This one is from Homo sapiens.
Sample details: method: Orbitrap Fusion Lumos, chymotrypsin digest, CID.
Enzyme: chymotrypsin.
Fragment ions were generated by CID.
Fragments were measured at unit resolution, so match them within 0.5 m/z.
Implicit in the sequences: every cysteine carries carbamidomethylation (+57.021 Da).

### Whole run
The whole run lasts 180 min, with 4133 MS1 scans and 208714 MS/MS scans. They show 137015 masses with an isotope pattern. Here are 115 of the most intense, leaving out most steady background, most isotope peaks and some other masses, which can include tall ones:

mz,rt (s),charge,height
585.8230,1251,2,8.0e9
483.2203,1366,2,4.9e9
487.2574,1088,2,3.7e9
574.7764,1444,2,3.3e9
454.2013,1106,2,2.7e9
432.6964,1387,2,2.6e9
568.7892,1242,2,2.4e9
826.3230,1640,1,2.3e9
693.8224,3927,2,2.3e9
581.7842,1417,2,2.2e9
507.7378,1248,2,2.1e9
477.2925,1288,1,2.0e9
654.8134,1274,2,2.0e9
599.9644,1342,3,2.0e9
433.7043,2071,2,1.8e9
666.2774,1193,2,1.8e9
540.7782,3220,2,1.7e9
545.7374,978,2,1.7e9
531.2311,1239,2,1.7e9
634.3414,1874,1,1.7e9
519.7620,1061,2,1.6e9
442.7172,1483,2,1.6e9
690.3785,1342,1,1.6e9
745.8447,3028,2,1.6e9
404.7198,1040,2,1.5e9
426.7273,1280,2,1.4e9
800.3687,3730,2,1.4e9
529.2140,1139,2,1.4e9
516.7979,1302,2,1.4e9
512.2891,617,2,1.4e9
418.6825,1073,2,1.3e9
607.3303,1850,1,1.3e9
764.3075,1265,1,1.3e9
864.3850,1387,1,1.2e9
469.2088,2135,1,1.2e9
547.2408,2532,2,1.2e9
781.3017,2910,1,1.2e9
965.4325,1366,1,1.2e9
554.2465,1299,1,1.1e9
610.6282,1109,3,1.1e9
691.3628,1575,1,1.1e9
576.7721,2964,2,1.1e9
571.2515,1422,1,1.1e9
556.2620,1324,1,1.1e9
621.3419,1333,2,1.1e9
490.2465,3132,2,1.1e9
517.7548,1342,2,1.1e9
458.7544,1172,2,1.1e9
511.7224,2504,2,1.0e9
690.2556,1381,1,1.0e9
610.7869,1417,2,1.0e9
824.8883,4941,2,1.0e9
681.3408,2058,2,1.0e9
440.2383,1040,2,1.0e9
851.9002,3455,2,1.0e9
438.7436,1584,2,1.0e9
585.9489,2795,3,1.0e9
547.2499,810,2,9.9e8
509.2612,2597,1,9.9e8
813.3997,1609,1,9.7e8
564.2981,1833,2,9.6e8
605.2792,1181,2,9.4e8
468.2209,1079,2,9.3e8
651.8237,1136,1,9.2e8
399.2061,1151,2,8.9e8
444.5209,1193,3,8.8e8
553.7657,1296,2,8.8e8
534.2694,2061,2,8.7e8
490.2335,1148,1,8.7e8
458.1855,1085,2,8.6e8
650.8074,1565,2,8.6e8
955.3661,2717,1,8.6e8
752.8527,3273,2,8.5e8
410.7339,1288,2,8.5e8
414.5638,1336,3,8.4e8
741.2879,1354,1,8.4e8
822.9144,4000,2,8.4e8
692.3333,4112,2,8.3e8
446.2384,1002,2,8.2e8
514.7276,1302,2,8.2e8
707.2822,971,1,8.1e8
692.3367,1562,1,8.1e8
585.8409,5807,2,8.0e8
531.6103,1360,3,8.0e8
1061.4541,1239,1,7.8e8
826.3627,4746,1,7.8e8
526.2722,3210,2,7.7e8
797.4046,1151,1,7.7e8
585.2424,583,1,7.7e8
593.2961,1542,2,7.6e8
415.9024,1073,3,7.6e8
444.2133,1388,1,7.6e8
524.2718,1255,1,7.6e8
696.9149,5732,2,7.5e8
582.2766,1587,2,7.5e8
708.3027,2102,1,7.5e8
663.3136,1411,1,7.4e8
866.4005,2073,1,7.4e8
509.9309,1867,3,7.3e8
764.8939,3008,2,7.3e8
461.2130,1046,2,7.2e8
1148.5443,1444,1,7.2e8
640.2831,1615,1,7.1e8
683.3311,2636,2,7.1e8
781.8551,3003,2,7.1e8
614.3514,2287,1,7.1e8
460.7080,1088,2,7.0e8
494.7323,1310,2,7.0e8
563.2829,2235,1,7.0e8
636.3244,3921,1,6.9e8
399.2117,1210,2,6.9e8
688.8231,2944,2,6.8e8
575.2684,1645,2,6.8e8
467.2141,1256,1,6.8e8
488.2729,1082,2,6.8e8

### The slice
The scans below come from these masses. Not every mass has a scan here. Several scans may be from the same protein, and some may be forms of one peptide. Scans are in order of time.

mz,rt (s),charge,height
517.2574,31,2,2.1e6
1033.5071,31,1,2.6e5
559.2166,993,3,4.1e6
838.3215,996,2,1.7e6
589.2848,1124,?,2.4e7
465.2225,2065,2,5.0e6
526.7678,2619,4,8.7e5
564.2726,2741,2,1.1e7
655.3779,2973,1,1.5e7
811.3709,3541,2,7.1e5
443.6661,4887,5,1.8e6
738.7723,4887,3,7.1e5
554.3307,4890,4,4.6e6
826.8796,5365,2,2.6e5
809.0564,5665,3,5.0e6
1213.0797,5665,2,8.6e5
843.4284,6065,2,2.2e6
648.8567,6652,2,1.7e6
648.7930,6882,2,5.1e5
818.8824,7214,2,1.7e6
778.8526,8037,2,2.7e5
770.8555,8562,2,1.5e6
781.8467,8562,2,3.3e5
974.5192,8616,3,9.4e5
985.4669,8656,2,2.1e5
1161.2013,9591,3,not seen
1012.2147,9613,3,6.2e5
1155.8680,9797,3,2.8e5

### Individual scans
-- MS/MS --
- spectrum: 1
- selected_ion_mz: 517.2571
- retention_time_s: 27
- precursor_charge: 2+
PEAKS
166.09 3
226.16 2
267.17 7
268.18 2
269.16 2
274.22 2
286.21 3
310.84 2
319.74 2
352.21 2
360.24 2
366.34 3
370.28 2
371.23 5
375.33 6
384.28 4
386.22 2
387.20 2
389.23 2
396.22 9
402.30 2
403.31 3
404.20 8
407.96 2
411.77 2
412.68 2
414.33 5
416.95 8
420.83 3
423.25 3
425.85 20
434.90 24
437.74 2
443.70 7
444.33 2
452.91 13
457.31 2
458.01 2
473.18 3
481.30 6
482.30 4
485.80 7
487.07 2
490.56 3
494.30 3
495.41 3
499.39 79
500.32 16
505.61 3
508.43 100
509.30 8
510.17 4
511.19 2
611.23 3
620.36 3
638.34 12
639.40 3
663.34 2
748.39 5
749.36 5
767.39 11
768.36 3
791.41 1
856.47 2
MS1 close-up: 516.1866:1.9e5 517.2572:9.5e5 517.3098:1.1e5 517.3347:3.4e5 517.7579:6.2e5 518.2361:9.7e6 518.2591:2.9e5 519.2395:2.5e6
Assigned peaks: 166.09 y1 +F, 267.17 y2 +T, 396.22 y3 +E, 611.23 y5 +SK, 748.39 y6 +H, 452.91 y7++ +R, 286.21 b2 +ER, 423.25 b3 +H, 638.34 b5 +SK, 767.39 b6 +E, 434.90 b7++ +T, 620.36 b5-H2O, 425.85 b7-H2O++, 508.43 p-H2O++, 639.40 b5 13C, 768.36 b6 13C
Ranked matches:
1. ERHSKETF (98%)
From: Arylsulfatase F (ARSF, P54793)

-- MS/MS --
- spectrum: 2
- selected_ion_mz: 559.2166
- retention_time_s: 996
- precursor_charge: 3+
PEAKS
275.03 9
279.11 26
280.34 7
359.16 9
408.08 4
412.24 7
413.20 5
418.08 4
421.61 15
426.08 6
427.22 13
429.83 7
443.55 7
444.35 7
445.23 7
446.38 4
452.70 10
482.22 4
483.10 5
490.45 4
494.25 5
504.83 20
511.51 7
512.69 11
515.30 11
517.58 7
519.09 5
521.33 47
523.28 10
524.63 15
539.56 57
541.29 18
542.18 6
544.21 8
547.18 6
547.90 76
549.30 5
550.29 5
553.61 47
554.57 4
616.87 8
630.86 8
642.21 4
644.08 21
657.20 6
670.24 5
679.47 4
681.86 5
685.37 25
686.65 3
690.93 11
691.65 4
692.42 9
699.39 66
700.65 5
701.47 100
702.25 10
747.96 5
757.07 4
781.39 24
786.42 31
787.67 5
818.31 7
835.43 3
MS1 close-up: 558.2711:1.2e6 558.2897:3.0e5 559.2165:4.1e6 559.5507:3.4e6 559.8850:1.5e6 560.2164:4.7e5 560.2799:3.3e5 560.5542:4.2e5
Assigned peaks: 279.11 y2 +PY, 421.61 y6++, 644.08 y10++, 701.47 y11++ +D, 781.39 y12++ +C, 521.33 y12+++, 275.03 b2 +NC, 835.43 b7, 699.39 b11++, 692.42 y11-H2O++
Ranked matches:
1. NCDSRSDQCHHPY (99%)
From: Arylsulfatase F (ARSF, P54793)

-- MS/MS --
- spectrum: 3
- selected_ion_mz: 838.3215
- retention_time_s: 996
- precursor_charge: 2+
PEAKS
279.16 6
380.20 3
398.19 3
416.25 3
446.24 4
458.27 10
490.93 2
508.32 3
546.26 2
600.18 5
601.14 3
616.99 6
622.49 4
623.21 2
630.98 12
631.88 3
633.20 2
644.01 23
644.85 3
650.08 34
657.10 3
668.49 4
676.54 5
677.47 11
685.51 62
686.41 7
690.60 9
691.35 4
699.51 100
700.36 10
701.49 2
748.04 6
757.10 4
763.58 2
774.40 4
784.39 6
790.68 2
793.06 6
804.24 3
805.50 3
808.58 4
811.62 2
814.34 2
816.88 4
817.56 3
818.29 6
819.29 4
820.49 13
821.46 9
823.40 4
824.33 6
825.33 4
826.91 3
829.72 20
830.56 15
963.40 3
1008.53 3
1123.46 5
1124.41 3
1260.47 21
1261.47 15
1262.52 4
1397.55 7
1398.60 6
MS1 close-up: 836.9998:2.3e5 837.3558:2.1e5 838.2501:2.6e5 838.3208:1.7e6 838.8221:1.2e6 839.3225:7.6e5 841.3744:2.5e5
The same neutral mass as scan 2, at another charge and at about the same time. The peaks in common include scan 2's b11++, y2 and y10++.
Assigned peaks: 279.16 y2 +PY, 416.25 y3 +H, 644.01 y10++, 633.20 b5, 963.40 b8 +SDQ, 1123.46 b9 +C, 1260.47 b10 +H, 630.98 b10++, 1397.55 b11 +H, 699.51 b11++, 398.19 y3-H2O, 823.40 y6-H2O, 824.33 y6-NH3, 818.29 b7-NH3, 825.33 y6-NH3 13C, 1124.41 b9 13C, 1261.47 b10 13C, 1398.60 b11 13C
Ranked matches:
1. NCDSRSDQCHHPY (99%)
From: Arylsulfatase F (ARSF, P54793)

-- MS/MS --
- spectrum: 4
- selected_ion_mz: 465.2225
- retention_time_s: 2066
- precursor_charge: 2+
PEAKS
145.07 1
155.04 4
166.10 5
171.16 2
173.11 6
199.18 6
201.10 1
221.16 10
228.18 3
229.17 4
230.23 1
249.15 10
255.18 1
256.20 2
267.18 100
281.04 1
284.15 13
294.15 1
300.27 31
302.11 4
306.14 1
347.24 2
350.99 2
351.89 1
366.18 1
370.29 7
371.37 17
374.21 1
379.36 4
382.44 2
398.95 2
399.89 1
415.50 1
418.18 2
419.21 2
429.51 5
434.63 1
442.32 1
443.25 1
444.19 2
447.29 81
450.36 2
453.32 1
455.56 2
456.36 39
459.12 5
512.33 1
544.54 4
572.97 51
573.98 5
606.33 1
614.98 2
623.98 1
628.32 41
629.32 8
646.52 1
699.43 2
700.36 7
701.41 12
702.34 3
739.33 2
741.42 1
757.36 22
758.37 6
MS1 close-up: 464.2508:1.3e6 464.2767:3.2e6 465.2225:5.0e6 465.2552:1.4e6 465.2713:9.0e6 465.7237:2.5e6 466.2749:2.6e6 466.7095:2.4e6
Assigned peaks: 166.10 y1 +F, 418.18 y3 +HD, 628.32 y5 +PL, 757.36 y6 +E, 379.36 y6++, 173.11 b2 +AT, 302.11 b3 +E, 739.33 y6-H2O, 155.04 b2-H2O, 284.15 b3-H2O, 456.36 p-H2O++, 629.32 y5 13C, 758.37 y6 13C
Ranked matches:
1. ATEPLHDF (99%)
From: Arylsulfatase F (ARSF, P54793)

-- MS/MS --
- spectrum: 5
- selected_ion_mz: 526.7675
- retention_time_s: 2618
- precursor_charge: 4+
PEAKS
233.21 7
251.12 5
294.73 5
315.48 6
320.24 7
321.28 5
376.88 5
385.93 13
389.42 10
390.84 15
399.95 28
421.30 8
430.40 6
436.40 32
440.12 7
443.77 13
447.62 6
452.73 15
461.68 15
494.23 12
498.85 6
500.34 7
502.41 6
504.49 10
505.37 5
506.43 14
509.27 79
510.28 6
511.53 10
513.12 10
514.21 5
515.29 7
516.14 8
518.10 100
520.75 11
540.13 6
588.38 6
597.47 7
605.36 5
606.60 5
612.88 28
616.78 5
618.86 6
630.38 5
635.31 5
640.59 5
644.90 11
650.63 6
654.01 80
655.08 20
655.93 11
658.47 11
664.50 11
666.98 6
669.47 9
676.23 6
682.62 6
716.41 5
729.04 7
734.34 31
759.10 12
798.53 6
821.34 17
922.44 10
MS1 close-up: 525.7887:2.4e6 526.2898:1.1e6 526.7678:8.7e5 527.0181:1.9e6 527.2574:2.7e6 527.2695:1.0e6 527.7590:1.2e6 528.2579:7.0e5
Assigned peaks: 630.38 y6, 389.42 y7++ +F, 504.49 y9++ +DD, 605.36 y11++ +TT, 654.01 y12++ +P, 436.40 y12+++, 759.10 y14++ +PL, 506.43 y14+++, 251.12 b2 +LH, 588.38 b5 +VHT, 798.53 b7 +PL, 399.95 b7++, 498.85 b9++ +PT, 233.21 b2-H2O, 664.50 b12++ or y18+++
Ranked matches:
1. LHVHTPLPTTDDFTGTSKH (99%)
From: Arylsulfatase F (ARSF, P54793)

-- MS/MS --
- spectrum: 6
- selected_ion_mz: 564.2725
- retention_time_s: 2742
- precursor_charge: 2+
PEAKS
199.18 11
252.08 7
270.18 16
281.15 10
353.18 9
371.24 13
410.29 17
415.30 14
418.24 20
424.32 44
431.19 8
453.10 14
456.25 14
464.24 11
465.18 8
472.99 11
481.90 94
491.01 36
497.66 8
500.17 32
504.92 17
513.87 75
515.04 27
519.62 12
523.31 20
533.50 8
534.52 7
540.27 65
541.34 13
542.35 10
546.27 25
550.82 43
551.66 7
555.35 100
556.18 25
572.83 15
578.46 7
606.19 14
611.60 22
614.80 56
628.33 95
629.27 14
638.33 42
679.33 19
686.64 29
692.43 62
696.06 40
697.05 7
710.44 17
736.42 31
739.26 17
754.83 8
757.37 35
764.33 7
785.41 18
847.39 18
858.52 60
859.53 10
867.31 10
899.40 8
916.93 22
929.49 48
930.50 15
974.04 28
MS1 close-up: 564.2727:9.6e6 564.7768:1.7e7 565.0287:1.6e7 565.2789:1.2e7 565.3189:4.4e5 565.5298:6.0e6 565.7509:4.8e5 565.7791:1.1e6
Against scan 4, the neutral mass is about 198.10 Da heavier. Recurring here: scan 4's y3, y5 and y6. Moved by the same mass: scan 4's b2 to 371.24 (b4 here), b3 to 500.17 (b5 here).
Assigned peaks: 281.15 y2 +DF, 418.24 y3 +H, 628.33 y5 +PL, 757.37 y6 +E, 858.52 y7 +T, 929.49 y8 +A, 513.87 y9++ +P, 199.18 b2 +TP, 270.18 b3 +A, 371.24 b4 +T, 500.17 b5 +E, 710.44 b7 +PL, 847.39 b8 +H, 424.32 b8++, 481.90 b9++ +D, 252.08 b3-H2O, 353.18 b4-H2O, 692.43 b7-H2O, 555.35 p-H2O++, 629.27 y5 13C, 859.53 y7 13C, 930.50 y8 13C
Ranked matches:
1. TPATEPLHDF (99%)
From: Arylsulfatase F (ARSF, P54793)

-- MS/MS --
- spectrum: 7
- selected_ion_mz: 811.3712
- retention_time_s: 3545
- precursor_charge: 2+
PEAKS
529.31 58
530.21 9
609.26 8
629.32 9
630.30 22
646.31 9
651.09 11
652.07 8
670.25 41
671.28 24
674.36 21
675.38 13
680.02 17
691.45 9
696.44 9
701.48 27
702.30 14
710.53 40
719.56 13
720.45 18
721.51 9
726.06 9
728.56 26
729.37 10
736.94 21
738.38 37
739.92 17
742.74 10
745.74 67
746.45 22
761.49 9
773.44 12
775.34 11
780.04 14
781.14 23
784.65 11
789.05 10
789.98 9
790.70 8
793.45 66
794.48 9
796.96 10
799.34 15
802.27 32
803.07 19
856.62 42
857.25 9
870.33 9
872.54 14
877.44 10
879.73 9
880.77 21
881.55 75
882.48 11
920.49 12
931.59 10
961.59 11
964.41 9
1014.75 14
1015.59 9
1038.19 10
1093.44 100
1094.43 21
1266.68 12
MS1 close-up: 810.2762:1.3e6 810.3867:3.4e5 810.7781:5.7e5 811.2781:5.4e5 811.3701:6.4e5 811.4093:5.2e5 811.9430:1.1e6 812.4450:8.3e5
Assigned peaks: 529.31 y5, 877.44 b7, 964.41 b8 +S, 1093.44 b9 +E, 710.53 b12++ +PTQ, 745.74 b13++ or y7, 802.27 p-H2O++, 530.21 y5 13C, 1094.43 b9 13C
Ranked matches:
1. DFEEAERSEPTQAL (95%)
From: Thioredoxin-like protein 1 (TXNL1, O43396)

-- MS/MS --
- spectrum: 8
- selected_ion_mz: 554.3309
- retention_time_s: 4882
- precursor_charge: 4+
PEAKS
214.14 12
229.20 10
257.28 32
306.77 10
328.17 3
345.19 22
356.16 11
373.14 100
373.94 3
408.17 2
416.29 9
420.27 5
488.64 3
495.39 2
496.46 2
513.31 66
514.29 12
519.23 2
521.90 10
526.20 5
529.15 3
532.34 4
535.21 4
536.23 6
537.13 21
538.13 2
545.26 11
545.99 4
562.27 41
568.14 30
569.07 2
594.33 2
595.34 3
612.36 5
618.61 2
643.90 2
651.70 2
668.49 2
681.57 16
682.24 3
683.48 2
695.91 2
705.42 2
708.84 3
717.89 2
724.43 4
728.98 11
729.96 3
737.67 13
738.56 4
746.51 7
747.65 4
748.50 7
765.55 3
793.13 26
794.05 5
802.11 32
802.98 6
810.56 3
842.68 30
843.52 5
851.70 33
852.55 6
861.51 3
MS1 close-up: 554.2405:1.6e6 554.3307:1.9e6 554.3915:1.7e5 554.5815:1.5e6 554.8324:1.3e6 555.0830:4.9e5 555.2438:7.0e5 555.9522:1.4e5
Assigned peaks: 345.19 y3 +GRL, 416.29 y4 +A, 668.49 y12++, 861.51 b9-H2O, 728.98 b14-H2O++, 257.28 b5++ or y5++, 306.77 b6++ or y6++, 513.31 y5 or b5, 793.13 b15-H2O++ or y15-H2O++, 802.11 y15++ or b15++, 851.70 y16++ or b16++
Ranked matches:
1. EGGIRVPGIVRWPGKVPAGRL (99%)
From: Arylsulfatase F (ARSF, P54793)

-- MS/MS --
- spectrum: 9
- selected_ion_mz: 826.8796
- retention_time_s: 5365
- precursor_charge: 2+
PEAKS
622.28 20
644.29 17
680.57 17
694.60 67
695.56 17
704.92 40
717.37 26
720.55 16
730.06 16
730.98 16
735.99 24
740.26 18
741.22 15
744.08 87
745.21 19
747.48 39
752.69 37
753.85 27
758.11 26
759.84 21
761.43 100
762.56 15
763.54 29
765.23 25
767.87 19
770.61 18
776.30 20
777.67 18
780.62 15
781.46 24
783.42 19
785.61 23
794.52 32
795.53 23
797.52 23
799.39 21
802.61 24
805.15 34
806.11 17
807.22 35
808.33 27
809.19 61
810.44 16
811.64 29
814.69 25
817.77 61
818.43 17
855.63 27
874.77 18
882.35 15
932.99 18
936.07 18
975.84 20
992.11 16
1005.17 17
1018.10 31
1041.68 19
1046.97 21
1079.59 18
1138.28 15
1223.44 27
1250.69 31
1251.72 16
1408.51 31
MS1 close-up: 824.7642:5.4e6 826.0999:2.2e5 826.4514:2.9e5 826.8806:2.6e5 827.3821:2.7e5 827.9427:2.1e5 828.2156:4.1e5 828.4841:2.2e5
Assigned peaks: 747.48 y7, 644.29 b6, 1223.44 b11, 1408.51 b13 +GK, 704.92 b13++, 761.43 b14++ +I, 817.77 p-H2O++
Ranked matches:
1. GDNVEEM[Oxidation]DSMVGKIL (70%)
2. GDNVEEMDSM[Oxidation]VGKIL (25%)
Positional isomers that this scan does not fully resolve.
From: Arylsulfatase F (ARSF, P54793)

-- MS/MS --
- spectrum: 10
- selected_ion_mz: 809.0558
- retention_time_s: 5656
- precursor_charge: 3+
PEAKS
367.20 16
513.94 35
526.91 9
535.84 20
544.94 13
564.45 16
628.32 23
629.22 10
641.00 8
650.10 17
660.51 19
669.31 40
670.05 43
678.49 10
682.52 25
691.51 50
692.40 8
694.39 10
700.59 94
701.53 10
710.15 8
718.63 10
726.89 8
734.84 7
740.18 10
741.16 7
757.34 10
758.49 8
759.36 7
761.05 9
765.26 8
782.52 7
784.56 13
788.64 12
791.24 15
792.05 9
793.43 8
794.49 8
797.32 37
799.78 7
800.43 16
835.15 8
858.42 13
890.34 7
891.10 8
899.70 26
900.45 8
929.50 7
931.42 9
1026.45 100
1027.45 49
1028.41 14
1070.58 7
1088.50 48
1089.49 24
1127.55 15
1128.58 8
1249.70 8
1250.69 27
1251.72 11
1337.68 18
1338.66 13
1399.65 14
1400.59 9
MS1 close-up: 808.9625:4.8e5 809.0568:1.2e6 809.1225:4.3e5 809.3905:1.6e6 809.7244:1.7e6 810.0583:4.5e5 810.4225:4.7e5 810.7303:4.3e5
Against scan 6, this peptide measures about 1297.62 Da heavier. The peaks in common include that scan's y5, y6, y7, y8 and y9++.
Assigned peaks: 628.32 y5, 757.34 y6 +E, 858.42 y7 +T, 929.50 y8 +A, 1026.45 y9 +P, 513.94 y9++, 1127.55 y10 +T, 564.45 y10++, 1337.68 y12 +PL, 669.31 y12++, 1088.50 b10, 544.94 b10++, 650.10 b12++ +PL, 1399.65 b13 +T, 700.59 b13++, 784.56 b15++ +PA, 835.15 b16++ +T, 899.70 b17++ +E, 660.51 y12-H2O++, 1070.58 b10-H2O, 641.00 b12-H2O++, 691.51 b13-H2O++, 890.34 b17-H2O++, 629.22 y5 13C, 1027.45 y9 13C, 1089.49 b10 13C, 1128.58 y10 13C, 1338.66 y12 13C, 1400.59 b13 13C
Ranked matches:
1. DLSRDPSESTPLTPATEPLHDF (90%)
From: Arylsulfatase F (ARSF, P54793)

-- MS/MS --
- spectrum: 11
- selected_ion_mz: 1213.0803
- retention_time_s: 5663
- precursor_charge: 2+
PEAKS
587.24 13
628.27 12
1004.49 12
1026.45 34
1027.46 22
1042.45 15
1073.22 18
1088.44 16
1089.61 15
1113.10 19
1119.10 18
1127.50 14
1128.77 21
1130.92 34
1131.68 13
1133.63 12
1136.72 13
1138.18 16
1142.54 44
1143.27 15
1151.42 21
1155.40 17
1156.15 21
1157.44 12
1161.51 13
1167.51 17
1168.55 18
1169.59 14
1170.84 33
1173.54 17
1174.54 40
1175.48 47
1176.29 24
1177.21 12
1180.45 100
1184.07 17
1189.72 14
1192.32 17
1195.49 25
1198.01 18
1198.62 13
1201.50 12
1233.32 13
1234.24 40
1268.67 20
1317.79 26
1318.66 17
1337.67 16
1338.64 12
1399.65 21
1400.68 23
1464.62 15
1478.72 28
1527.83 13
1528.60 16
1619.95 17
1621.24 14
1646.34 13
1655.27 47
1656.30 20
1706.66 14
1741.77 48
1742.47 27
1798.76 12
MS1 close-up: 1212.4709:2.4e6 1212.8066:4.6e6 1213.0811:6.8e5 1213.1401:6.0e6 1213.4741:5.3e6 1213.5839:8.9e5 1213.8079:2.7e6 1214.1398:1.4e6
Same neutral mass as scan 10, at another charge and at about the same time. The peaks in common include scan 10's b10, b13, y5, y9, y10 and y12.
Assigned peaks: 628.27 y5, 1026.45 y9, 1127.50 y10 +T, 1337.67 y12 +PL, 1741.77 y16, 587.24 b5, 1088.44 b10, 1399.65 b13 +PLT, 1073.22 b20++, 1130.92 b21++ +D, 1167.51 b11-H2O, 1168.55 b11-NH3, 1478.72 b14-H2O, 1027.46 y9 13C, 1169.59 b11-NH3 13C, 1338.64 y12 13C, 1400.68 b13 13C
Ranked matches:
1. DLSRDPSESTPLTPATEPLHDF (99%)
From: Arylsulfatase F (ARSF, P54793)

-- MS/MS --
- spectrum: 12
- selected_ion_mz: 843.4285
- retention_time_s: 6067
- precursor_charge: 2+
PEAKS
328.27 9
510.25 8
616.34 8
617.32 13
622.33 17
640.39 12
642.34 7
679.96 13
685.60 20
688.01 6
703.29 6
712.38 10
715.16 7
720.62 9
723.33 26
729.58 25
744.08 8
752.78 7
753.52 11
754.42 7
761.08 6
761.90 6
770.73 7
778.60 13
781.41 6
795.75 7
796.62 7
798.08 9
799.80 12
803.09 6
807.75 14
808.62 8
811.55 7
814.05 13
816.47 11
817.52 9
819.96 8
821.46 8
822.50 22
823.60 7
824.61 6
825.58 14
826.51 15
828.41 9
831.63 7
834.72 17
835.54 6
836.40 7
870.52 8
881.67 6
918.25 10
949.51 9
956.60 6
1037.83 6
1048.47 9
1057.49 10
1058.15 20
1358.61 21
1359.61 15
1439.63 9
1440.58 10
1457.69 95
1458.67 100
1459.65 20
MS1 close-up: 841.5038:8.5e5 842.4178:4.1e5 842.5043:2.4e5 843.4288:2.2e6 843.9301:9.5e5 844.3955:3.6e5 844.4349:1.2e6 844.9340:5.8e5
Assigned peaks: 328.27 y3 +VPL, 870.52 y8, 703.29 b6, 816.47 b7 +I, 1358.61 b12, 679.96 b12++, 1457.69 b13 +V, 729.58 b13++, 1439.63 b13-H2O, 1440.58 b13-NH3, 834.72 p-H2O++, 1359.61 b12 13C, 1458.67 b13 13C
Ranked matches:
1. ELTEDDIKEDGIVPL (90%)
From: Thioredoxin-like protein 1 (TXNL1, O43396)

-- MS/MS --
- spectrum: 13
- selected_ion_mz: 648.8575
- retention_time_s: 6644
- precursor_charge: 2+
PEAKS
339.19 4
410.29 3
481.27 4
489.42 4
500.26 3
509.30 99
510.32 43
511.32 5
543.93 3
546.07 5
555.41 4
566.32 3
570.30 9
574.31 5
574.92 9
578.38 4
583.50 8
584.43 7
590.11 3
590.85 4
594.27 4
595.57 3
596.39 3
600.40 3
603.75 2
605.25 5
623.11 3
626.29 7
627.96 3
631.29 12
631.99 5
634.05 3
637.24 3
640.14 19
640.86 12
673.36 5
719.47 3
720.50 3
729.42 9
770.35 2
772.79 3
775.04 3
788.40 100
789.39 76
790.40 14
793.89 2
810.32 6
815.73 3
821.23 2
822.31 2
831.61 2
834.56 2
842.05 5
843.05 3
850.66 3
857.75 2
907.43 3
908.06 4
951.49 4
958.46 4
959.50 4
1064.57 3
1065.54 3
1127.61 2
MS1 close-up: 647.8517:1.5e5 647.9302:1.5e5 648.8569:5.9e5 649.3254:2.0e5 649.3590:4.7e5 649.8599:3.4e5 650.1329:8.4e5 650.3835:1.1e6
Assigned peaks: 788.40 y7, 958.46 y9 +GL, 339.19 b4, 509.30 b6 +GL, 719.47 b8 +PL, 834.56 b9 +N[Deamidated], 1064.57 b11 +ET, 673.36 y6-H2O, 770.35 y7-H2O, 640.14 p-H2O++, 510.32 b6 13C
Ranked matches:
1. AVPAGLPLN[Deamidated]ETTL (70%)
From: Arylsulfatase F (ARSF, P54793), if the peptide is right

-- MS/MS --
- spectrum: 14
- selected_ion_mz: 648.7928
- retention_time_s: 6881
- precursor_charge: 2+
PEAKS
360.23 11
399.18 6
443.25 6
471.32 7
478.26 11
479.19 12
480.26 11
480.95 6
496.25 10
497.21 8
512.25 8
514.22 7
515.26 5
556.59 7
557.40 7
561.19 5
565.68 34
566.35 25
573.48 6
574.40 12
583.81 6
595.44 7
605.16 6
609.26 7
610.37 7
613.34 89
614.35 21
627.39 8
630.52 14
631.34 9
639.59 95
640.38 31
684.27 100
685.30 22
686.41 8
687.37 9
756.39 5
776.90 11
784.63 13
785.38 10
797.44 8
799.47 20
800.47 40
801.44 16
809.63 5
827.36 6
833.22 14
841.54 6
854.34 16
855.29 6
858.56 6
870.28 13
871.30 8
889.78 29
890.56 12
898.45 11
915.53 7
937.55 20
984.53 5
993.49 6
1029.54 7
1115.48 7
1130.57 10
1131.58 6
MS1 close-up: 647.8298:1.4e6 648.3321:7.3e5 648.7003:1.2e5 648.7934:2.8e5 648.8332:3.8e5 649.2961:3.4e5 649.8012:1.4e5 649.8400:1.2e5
Assigned peaks: 399.18 y3 +GCY, 512.25 y4 +L, 627.39 y5 +D, 684.27 y6 +G, 797.44 y7 +I, 854.34 y8 +G, 443.25 b4, 613.34 b6 +GI, 785.38 b8 +GD, 898.45 b9 +L, 1115.48 b11 +GC, 609.26 y5-H2O, 595.44 b6-H2O, 937.55 b10-H2O, 639.59 p-H2O++, 614.35 b6 13C, 685.30 y6 13C, 855.29 y8 13C
Ranked matches:
1. VDDLGIGDLGCY (99%)
From: Arylsulfatase F (ARSF, P54793)

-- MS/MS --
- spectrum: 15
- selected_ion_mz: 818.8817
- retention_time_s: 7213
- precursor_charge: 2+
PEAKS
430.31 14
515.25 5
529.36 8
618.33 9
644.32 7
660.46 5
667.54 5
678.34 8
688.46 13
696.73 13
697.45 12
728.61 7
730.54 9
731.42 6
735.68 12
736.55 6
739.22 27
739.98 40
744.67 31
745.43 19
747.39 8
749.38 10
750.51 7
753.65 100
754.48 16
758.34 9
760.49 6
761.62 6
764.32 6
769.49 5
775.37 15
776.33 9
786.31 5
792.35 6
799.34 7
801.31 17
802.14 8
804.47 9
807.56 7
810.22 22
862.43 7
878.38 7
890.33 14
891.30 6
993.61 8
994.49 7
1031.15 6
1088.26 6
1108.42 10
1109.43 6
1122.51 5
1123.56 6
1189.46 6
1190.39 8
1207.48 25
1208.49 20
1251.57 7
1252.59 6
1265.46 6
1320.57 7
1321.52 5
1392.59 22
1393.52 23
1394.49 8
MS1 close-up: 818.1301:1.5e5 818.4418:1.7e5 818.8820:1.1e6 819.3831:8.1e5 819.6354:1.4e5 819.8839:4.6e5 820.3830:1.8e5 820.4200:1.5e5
Assigned peaks: 430.31 y4, 529.36 y5 +V, 660.46 y6 +M, 993.61 y9 +MDS, 1122.51 y10 +E, 1251.57 y11 +E, 515.25 b5, 644.32 b6 +E, 775.37 b7 +M, 890.33 b8 +D, 1108.42 b10 +SM, 1207.48 b11 +V, 1392.59 b13 +GK, 753.65 b14++ +I, 758.34 b7-NH3, 1189.46 b11-H2O, 1190.39 b11-NH3, 810.22 p-H2O++, 776.33 b7 13C, 891.30 b8 13C, 1109.43 b10 13C, 1208.49 b11 13C, 1252.59 y11 13C, 1393.52 b13 13C
Ranked matches:
1. GDNVEEMDSMVGKIL (99%)
From: Arylsulfatase F (ARSF, P54793)

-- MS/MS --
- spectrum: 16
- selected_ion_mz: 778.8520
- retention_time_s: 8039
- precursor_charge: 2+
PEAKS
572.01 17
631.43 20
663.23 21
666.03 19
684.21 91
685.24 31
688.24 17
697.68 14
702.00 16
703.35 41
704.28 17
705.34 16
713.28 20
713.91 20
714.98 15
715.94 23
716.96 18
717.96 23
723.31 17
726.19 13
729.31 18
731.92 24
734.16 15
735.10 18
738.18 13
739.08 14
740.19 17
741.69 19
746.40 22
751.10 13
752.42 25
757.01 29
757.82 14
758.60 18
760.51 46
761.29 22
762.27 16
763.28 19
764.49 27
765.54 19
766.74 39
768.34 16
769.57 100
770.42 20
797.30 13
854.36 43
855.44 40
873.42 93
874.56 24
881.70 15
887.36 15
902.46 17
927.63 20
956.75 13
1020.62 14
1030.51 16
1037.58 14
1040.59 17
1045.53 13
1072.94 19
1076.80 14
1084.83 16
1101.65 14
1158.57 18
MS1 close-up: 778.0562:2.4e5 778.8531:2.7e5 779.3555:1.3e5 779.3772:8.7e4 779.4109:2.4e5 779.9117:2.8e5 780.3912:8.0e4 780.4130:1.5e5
Against scan 14, the neutral mass is about 260.12 Da heavier. Shared peaks include scan 14's y6, y7 and y8. Moved by the same mass: that scan's b4 to 703.35 (b6 here), b6 to 873.42 (b8 here), b8 to 1045.53 (b10 here), b9 to 1158.57 (b11 here).
Assigned peaks: 684.21 y6, 797.30 y7 +I, 854.36 y8 +G, 703.35 b6, 873.42 b8 +GI, 1045.53 b10 +GD, 1158.57 b11 +L, 769.57 p-H2O++, 685.24 y6 13C, 704.28 b6 13C, 874.56 b8 13C
Ranked matches:
1. IM[Oxidation]VDDLGIGDLGCY (90%)
From: Arylsulfatase F (ARSF, P54793)

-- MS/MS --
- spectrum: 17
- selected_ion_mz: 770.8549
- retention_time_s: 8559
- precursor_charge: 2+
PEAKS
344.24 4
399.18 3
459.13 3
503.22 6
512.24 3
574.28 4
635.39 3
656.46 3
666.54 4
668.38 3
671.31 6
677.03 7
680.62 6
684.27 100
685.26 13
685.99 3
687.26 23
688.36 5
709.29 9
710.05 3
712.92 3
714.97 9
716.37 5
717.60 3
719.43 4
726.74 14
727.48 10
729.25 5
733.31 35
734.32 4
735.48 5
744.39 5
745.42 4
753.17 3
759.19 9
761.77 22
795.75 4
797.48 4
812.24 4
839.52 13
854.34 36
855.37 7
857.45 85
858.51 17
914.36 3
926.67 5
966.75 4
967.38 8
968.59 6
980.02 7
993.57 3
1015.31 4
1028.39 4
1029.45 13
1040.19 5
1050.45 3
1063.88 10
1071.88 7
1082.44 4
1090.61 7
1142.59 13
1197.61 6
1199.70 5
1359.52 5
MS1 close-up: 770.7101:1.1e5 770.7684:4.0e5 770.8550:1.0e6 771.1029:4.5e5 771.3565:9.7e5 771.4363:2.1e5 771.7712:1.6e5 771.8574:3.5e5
Against scan 16, this peptide measures about 15.99 Da lighter. Recurring here: that scan's y6 and y8. Moved by the same mass: that scan's b6 to 687.26, b8 to 857.45, b10 to 1029.45, b11 to 1142.59.
Assigned peaks: 399.18 y3 +GCY, 512.24 y4 +L, 684.27 y6 +GD, 854.34 y8 +GI, 967.38 y9 +L, 1082.44 y10 +D, 1197.61 y11 +D, 344.24 b3 +IMV, 459.13 b4 +D, 574.28 b5 +D, 687.26 b6 +L, 744.39 b7 +G, 857.45 b8 +I, 914.36 b9 +G, 1029.45 b10 +D, 1142.59 b11 +L, 1199.70 b12 +G, 1359.52 b13 +C, 839.52 b8-H2O, 716.37 a7, 761.77 p-H2O++, 685.26 y6 13C, 688.36 b6 13C, 855.37 y8 13C, 858.51 b8 13C
Ranked matches:
1. IMVDDLGIGDLGCY (99%)
From: Arylsulfatase F (ARSF, P54793)

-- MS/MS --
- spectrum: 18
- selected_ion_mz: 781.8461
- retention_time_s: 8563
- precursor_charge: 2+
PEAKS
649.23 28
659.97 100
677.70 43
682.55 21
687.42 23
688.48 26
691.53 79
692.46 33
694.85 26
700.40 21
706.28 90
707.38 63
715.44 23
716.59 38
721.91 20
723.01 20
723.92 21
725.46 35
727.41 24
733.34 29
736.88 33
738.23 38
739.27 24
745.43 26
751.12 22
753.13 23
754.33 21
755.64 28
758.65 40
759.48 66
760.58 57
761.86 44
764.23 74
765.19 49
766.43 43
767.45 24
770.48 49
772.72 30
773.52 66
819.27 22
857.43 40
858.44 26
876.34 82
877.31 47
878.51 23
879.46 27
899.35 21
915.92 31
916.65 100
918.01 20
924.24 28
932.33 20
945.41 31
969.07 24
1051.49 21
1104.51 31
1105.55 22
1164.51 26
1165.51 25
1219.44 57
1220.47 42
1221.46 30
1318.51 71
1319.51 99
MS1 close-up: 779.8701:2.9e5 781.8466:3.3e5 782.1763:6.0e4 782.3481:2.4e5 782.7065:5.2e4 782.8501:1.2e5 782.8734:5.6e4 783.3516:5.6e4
Against scan 17, the neutral mass is about 21.98 Da heavier. Recurring here: that scan's b6 and b8. Moved by the same mass: that scan's b10 to 1051.49, b11 to 1164.51, y6 to 706.28, y8 to 876.34, y10 to 1104.51.
Assigned peaks: 649.23 y5, 706.28 y6 +G, 819.27 y7 +I, 876.34 y8 +G, 1104.51 y10 +DL, 1219.44 y11 +D, 1318.51 y12 +V, 687.42 b6, 857.43 b8 +GI, 1051.49 b10 +GD[Cation:Na], 1164.51 b11 +L, 772.72 p-H2O++, 858.44 b8 13C, 877.31 y8 13C, 1105.55 y10 13C, 1220.47 y11 13C
Ranked matches:
1. IMVDDLGIGDLGCY with a sodium ion in place of a proton (+21.982 Da) (unlocalised) (90%)
From: Arylsulfatase F (ARSF, P54793)

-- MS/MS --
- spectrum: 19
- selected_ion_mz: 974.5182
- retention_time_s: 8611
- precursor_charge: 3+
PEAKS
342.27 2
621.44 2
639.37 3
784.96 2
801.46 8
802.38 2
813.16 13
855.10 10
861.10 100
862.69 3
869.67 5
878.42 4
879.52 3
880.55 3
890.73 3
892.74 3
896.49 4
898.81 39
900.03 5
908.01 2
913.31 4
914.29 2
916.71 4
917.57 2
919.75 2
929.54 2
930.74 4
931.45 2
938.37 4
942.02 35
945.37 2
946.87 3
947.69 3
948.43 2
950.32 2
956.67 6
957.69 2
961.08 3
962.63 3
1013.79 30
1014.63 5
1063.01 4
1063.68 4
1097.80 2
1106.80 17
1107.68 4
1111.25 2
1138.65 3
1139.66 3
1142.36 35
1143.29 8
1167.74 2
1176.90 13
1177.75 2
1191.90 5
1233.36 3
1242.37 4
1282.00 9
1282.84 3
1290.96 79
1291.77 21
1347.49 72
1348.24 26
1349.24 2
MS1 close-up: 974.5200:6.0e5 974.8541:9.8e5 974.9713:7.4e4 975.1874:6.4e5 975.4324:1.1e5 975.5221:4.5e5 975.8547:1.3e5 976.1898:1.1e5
Assigned peaks: 801.46 y7, 813.16 y14++, 869.67 y15++ +L, 1013.79 y19++, 1063.01 y20++ +V, 1106.80 y21++ +S, 1142.36 y22++ +A, 1191.90 y23++ +V, 1242.37 y24++ +T, 1290.96 y25++ +P, 861.10 y25+++, 639.37 b6, 896.49 b9 +ASV, 1167.74 b23++, 621.44 b6-H2O, 878.42 b9-H2O, 855.10 b25+++ or y25-H2O+++, 898.81 y26+++ or b26+++, 1282.00 b25++ or y25-H2O++, 1347.49 y26++ or b26++, 802.38 y7 13C, 879.52 b9-H2O 13C
Ranked matches:
1. DILPTVASVSGGSLPQDRVIDGRDLMPL (99%)
From: Arylsulfatase F (ARSF, P54793)

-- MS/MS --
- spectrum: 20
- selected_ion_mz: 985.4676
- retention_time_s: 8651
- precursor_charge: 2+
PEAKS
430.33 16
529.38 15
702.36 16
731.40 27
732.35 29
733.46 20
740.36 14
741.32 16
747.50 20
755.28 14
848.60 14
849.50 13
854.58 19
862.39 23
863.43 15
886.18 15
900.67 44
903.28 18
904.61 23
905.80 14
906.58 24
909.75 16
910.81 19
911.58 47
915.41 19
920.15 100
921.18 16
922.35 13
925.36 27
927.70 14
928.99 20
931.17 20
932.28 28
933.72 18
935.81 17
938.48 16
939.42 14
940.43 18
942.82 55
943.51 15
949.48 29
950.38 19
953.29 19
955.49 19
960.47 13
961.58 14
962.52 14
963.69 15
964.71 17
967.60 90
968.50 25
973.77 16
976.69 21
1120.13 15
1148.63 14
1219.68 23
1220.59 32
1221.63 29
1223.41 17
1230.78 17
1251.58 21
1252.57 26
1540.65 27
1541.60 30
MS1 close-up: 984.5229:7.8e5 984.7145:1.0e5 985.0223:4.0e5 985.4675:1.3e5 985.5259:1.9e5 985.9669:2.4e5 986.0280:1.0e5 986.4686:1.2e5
Against scan 15, the neutral mass is about 333.17 Da heavier. The peaks in common include that scan's y4, y5 and y11. Moved by the same mass, divided by the ion's charge: scan 15's b5 to 848.60 (b8 here), b8 to 1223.41 (b11 here), b11 to 1540.65 (b14 here), b14++ to 920.15 (b17++ here).
Assigned peaks: 430.33 y4, 529.38 y5 +V, 747.50 y7 +SM, 862.39 y8 +D, 1251.58 y11 +EEM, 900.67 y16++, 848.60 b8, 1223.41 b11 +EMD, 1540.65 b14 +SMV, 920.15 b17++ +GKI, 702.36 b7-NH3, 960.47 b9-NH3, 976.69 p-H2O++, 863.43 y8 13C, 1541.60 b14 13C
Ranked matches:
1. GLYGDNVEEMDSMVGKIL (99%)
From: Arylsulfatase F (ARSF, P54793)

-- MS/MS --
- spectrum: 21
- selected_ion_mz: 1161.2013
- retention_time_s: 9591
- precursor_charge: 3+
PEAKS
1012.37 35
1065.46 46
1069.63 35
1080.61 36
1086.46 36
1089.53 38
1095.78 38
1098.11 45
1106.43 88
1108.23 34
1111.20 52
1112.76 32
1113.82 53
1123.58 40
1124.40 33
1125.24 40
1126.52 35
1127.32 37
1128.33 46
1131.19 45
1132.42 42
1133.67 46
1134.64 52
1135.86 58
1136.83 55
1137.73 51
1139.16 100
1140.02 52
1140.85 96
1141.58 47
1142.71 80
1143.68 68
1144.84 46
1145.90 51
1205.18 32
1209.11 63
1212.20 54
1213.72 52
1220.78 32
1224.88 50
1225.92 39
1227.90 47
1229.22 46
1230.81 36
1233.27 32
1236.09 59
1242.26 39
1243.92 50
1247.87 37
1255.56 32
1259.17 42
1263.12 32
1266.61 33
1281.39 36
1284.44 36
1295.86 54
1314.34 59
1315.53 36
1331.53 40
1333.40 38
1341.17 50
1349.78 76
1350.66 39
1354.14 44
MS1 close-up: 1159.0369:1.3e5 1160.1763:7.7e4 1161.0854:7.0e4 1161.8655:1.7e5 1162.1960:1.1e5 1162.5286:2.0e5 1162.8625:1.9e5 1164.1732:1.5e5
Assigned peaks: 1065.46 y10, 1314.34 b24++, 1349.78 b25++ +A
Ranked matches:
1. FDKN[Deamidated]VSM[Oxidation]SSECSTTPSPGIQVFPIAPSFADTF (45%)
2. FDKNVSM[Oxidation]SSECSTTPSPGIQ[Deamidated]VFPIAPSFADTF (10%)
Positional isomers that this scan does not fully resolve.

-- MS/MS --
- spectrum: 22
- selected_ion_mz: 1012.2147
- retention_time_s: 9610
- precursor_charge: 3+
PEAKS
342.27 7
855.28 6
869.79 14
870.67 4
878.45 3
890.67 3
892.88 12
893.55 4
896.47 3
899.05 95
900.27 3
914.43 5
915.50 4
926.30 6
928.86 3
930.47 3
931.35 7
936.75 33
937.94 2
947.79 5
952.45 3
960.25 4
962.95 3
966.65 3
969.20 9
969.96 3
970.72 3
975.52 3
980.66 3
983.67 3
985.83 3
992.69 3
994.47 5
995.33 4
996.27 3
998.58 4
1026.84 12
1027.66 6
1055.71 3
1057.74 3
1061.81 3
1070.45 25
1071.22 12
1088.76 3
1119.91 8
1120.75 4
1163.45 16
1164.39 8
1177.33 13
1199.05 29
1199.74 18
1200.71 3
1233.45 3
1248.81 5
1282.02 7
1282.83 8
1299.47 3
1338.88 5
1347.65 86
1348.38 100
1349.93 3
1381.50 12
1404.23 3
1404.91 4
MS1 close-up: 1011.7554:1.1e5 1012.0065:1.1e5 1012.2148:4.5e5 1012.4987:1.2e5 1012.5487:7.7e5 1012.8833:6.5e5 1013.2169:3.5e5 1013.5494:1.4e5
Relative to scan 19, this peptide measures about 113.09 Da heavier. Shifted by that mass, divided by the ion's charge: scan 19's y7 to 914.43 (y8 here), y14++ to 869.79 (y15++ here), y15++ to 926.30 (y16++ here), y19++ to 1070.45 (y20++ here), y21++ to 1163.45 (y22++ here).
Assigned peaks: 914.43 y8, 869.79 y15++, 926.30 y16++ +L, 1026.84 y19++ +GGS, 1070.45 y20++ +S, 1163.45 y22++ +SV, 1199.05 y23++ +A, 983.67 b10, 878.45 b9-H2O, 1347.65 y26++ or b26++
Ranked matches:
1. DILPTVASVSGGSLPQDRVIDGRDLMPLL (90%)
From: Arylsulfatase F (ARSF, P54793)

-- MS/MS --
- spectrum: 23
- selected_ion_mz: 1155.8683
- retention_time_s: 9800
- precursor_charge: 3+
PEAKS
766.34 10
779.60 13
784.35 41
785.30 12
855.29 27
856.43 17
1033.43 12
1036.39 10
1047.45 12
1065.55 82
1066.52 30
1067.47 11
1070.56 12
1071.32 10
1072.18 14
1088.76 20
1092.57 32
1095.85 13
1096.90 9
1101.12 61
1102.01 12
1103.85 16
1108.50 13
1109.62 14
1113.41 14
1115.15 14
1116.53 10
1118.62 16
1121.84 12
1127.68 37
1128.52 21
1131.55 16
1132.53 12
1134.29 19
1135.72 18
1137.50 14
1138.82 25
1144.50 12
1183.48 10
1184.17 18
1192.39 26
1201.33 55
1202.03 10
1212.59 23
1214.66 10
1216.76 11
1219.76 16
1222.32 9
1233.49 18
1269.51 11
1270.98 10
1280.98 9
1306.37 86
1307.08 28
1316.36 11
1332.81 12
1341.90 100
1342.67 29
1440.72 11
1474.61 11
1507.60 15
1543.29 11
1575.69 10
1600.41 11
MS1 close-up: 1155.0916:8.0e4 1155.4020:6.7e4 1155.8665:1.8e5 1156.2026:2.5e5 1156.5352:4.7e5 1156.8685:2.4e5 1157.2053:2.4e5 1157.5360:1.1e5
Assigned peaks: 784.35 y7, 855.29 y8 +A, 1065.55 y10 +PI, 1212.59 y11 +F, 1474.61 b13, 1575.69 b14 +T, 1127.68 b21++, 1201.33 b22++ +F, 1306.37 b24++ +PI, 1341.90 b25++ +A, 1507.60 b28++ +PSF, 1600.41 b30++ +AD, 766.34 y7-H2O, 1108.50 b10-H2O, 785.30 y7 13C, 856.43 y8 13C, 1066.52 y10 13C
Ranked matches:
1. FDKN[Deamidated]VSMSSECSTTPSPGIQVFPIAPSFADTF (70%)

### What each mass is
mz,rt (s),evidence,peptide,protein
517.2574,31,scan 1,ERHSKETF,ARSF
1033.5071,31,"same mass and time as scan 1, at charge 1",ERHSKETF,ARSF
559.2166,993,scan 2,NCDSRSDQCHHPY,ARSF
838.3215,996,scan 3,NCDSRSDQCHHPY,ARSF
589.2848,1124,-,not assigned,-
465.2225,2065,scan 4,ATEPLHDF,ARSF
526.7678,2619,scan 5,LHVHTPLPTTDDFTGTSKH,ARSF
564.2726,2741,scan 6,TPATEPLHDF,ARSF
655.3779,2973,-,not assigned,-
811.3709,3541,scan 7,DFEEAERSEPTQAL,TXNL1
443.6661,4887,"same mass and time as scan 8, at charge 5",EGGIRVPGIVRWPGKVPAGRL,ARSF
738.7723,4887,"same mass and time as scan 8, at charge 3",EGGIRVPGIVRWPGKVPAGRL,ARSF
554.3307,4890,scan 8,EGGIRVPGIVRWPGKVPAGRL,ARSF
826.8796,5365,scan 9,GDNVEEM[Oxidation]DSMVGKIL (site uncertain),ARSF
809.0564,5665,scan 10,DLSRDPSESTPLTPATEPLHDF,ARSF
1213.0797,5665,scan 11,DLSRDPSESTPLTPATEPLHDF,ARSF
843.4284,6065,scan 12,ELTEDDIKEDGIVPL,TXNL1
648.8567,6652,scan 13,AVPAGLPLN[Deamidated]ETTL (uncertain),"ARSF, if the peptide is right"
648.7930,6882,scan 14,VDDLGIGDLGCY,ARSF
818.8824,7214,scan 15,GDNVEEMDSMVGKIL,ARSF
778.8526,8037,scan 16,IM[Oxidation]VDDLGIGDLGCY,ARSF
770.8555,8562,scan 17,IMVDDLGIGDLGCY,ARSF
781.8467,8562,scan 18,"IMVDDLGIGDLGCY plus a sodium ion in place of a proton (+21.982 Da), site not determined",ARSF
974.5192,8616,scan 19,DILPTVASVSGGSLPQDRVIDGRDLMPL,ARSF
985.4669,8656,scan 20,GLYGDNVEEMDSMVGKIL,ARSF
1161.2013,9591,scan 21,FDKN[Deamidated]VSM[Oxidation]SSECSTTPSPGIQVFPIAPSFADTF (only a guess),-
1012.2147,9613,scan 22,DILPTVASVSGGSLPQDRVIDGRDLMPLL,ARSF
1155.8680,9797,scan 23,FDKN[Deamidated]VSMSSECSTTPSPGIQVFPIAPSFADTF (uncertain),-

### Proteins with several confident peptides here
- Scans 1, 2, 3, 4, 5, 6, 8, 9, 10, 11, 14, 15, 16, 17, 18, 19, 20 and 22: 13 peptides of Arylsulfatase F (ARSF, P54793). These scans cover residues 35-48, 143-155, 276-283, 290-326, 376-396, 405-433 and 508-529 of its 590 residues. Scan 13 may belong here too.
- Scans 7 and 12: 2 peptides of Thioredoxin-like protein 1 (TXNL1, O43396). These scans cover residues 205-233 of its 289 residues.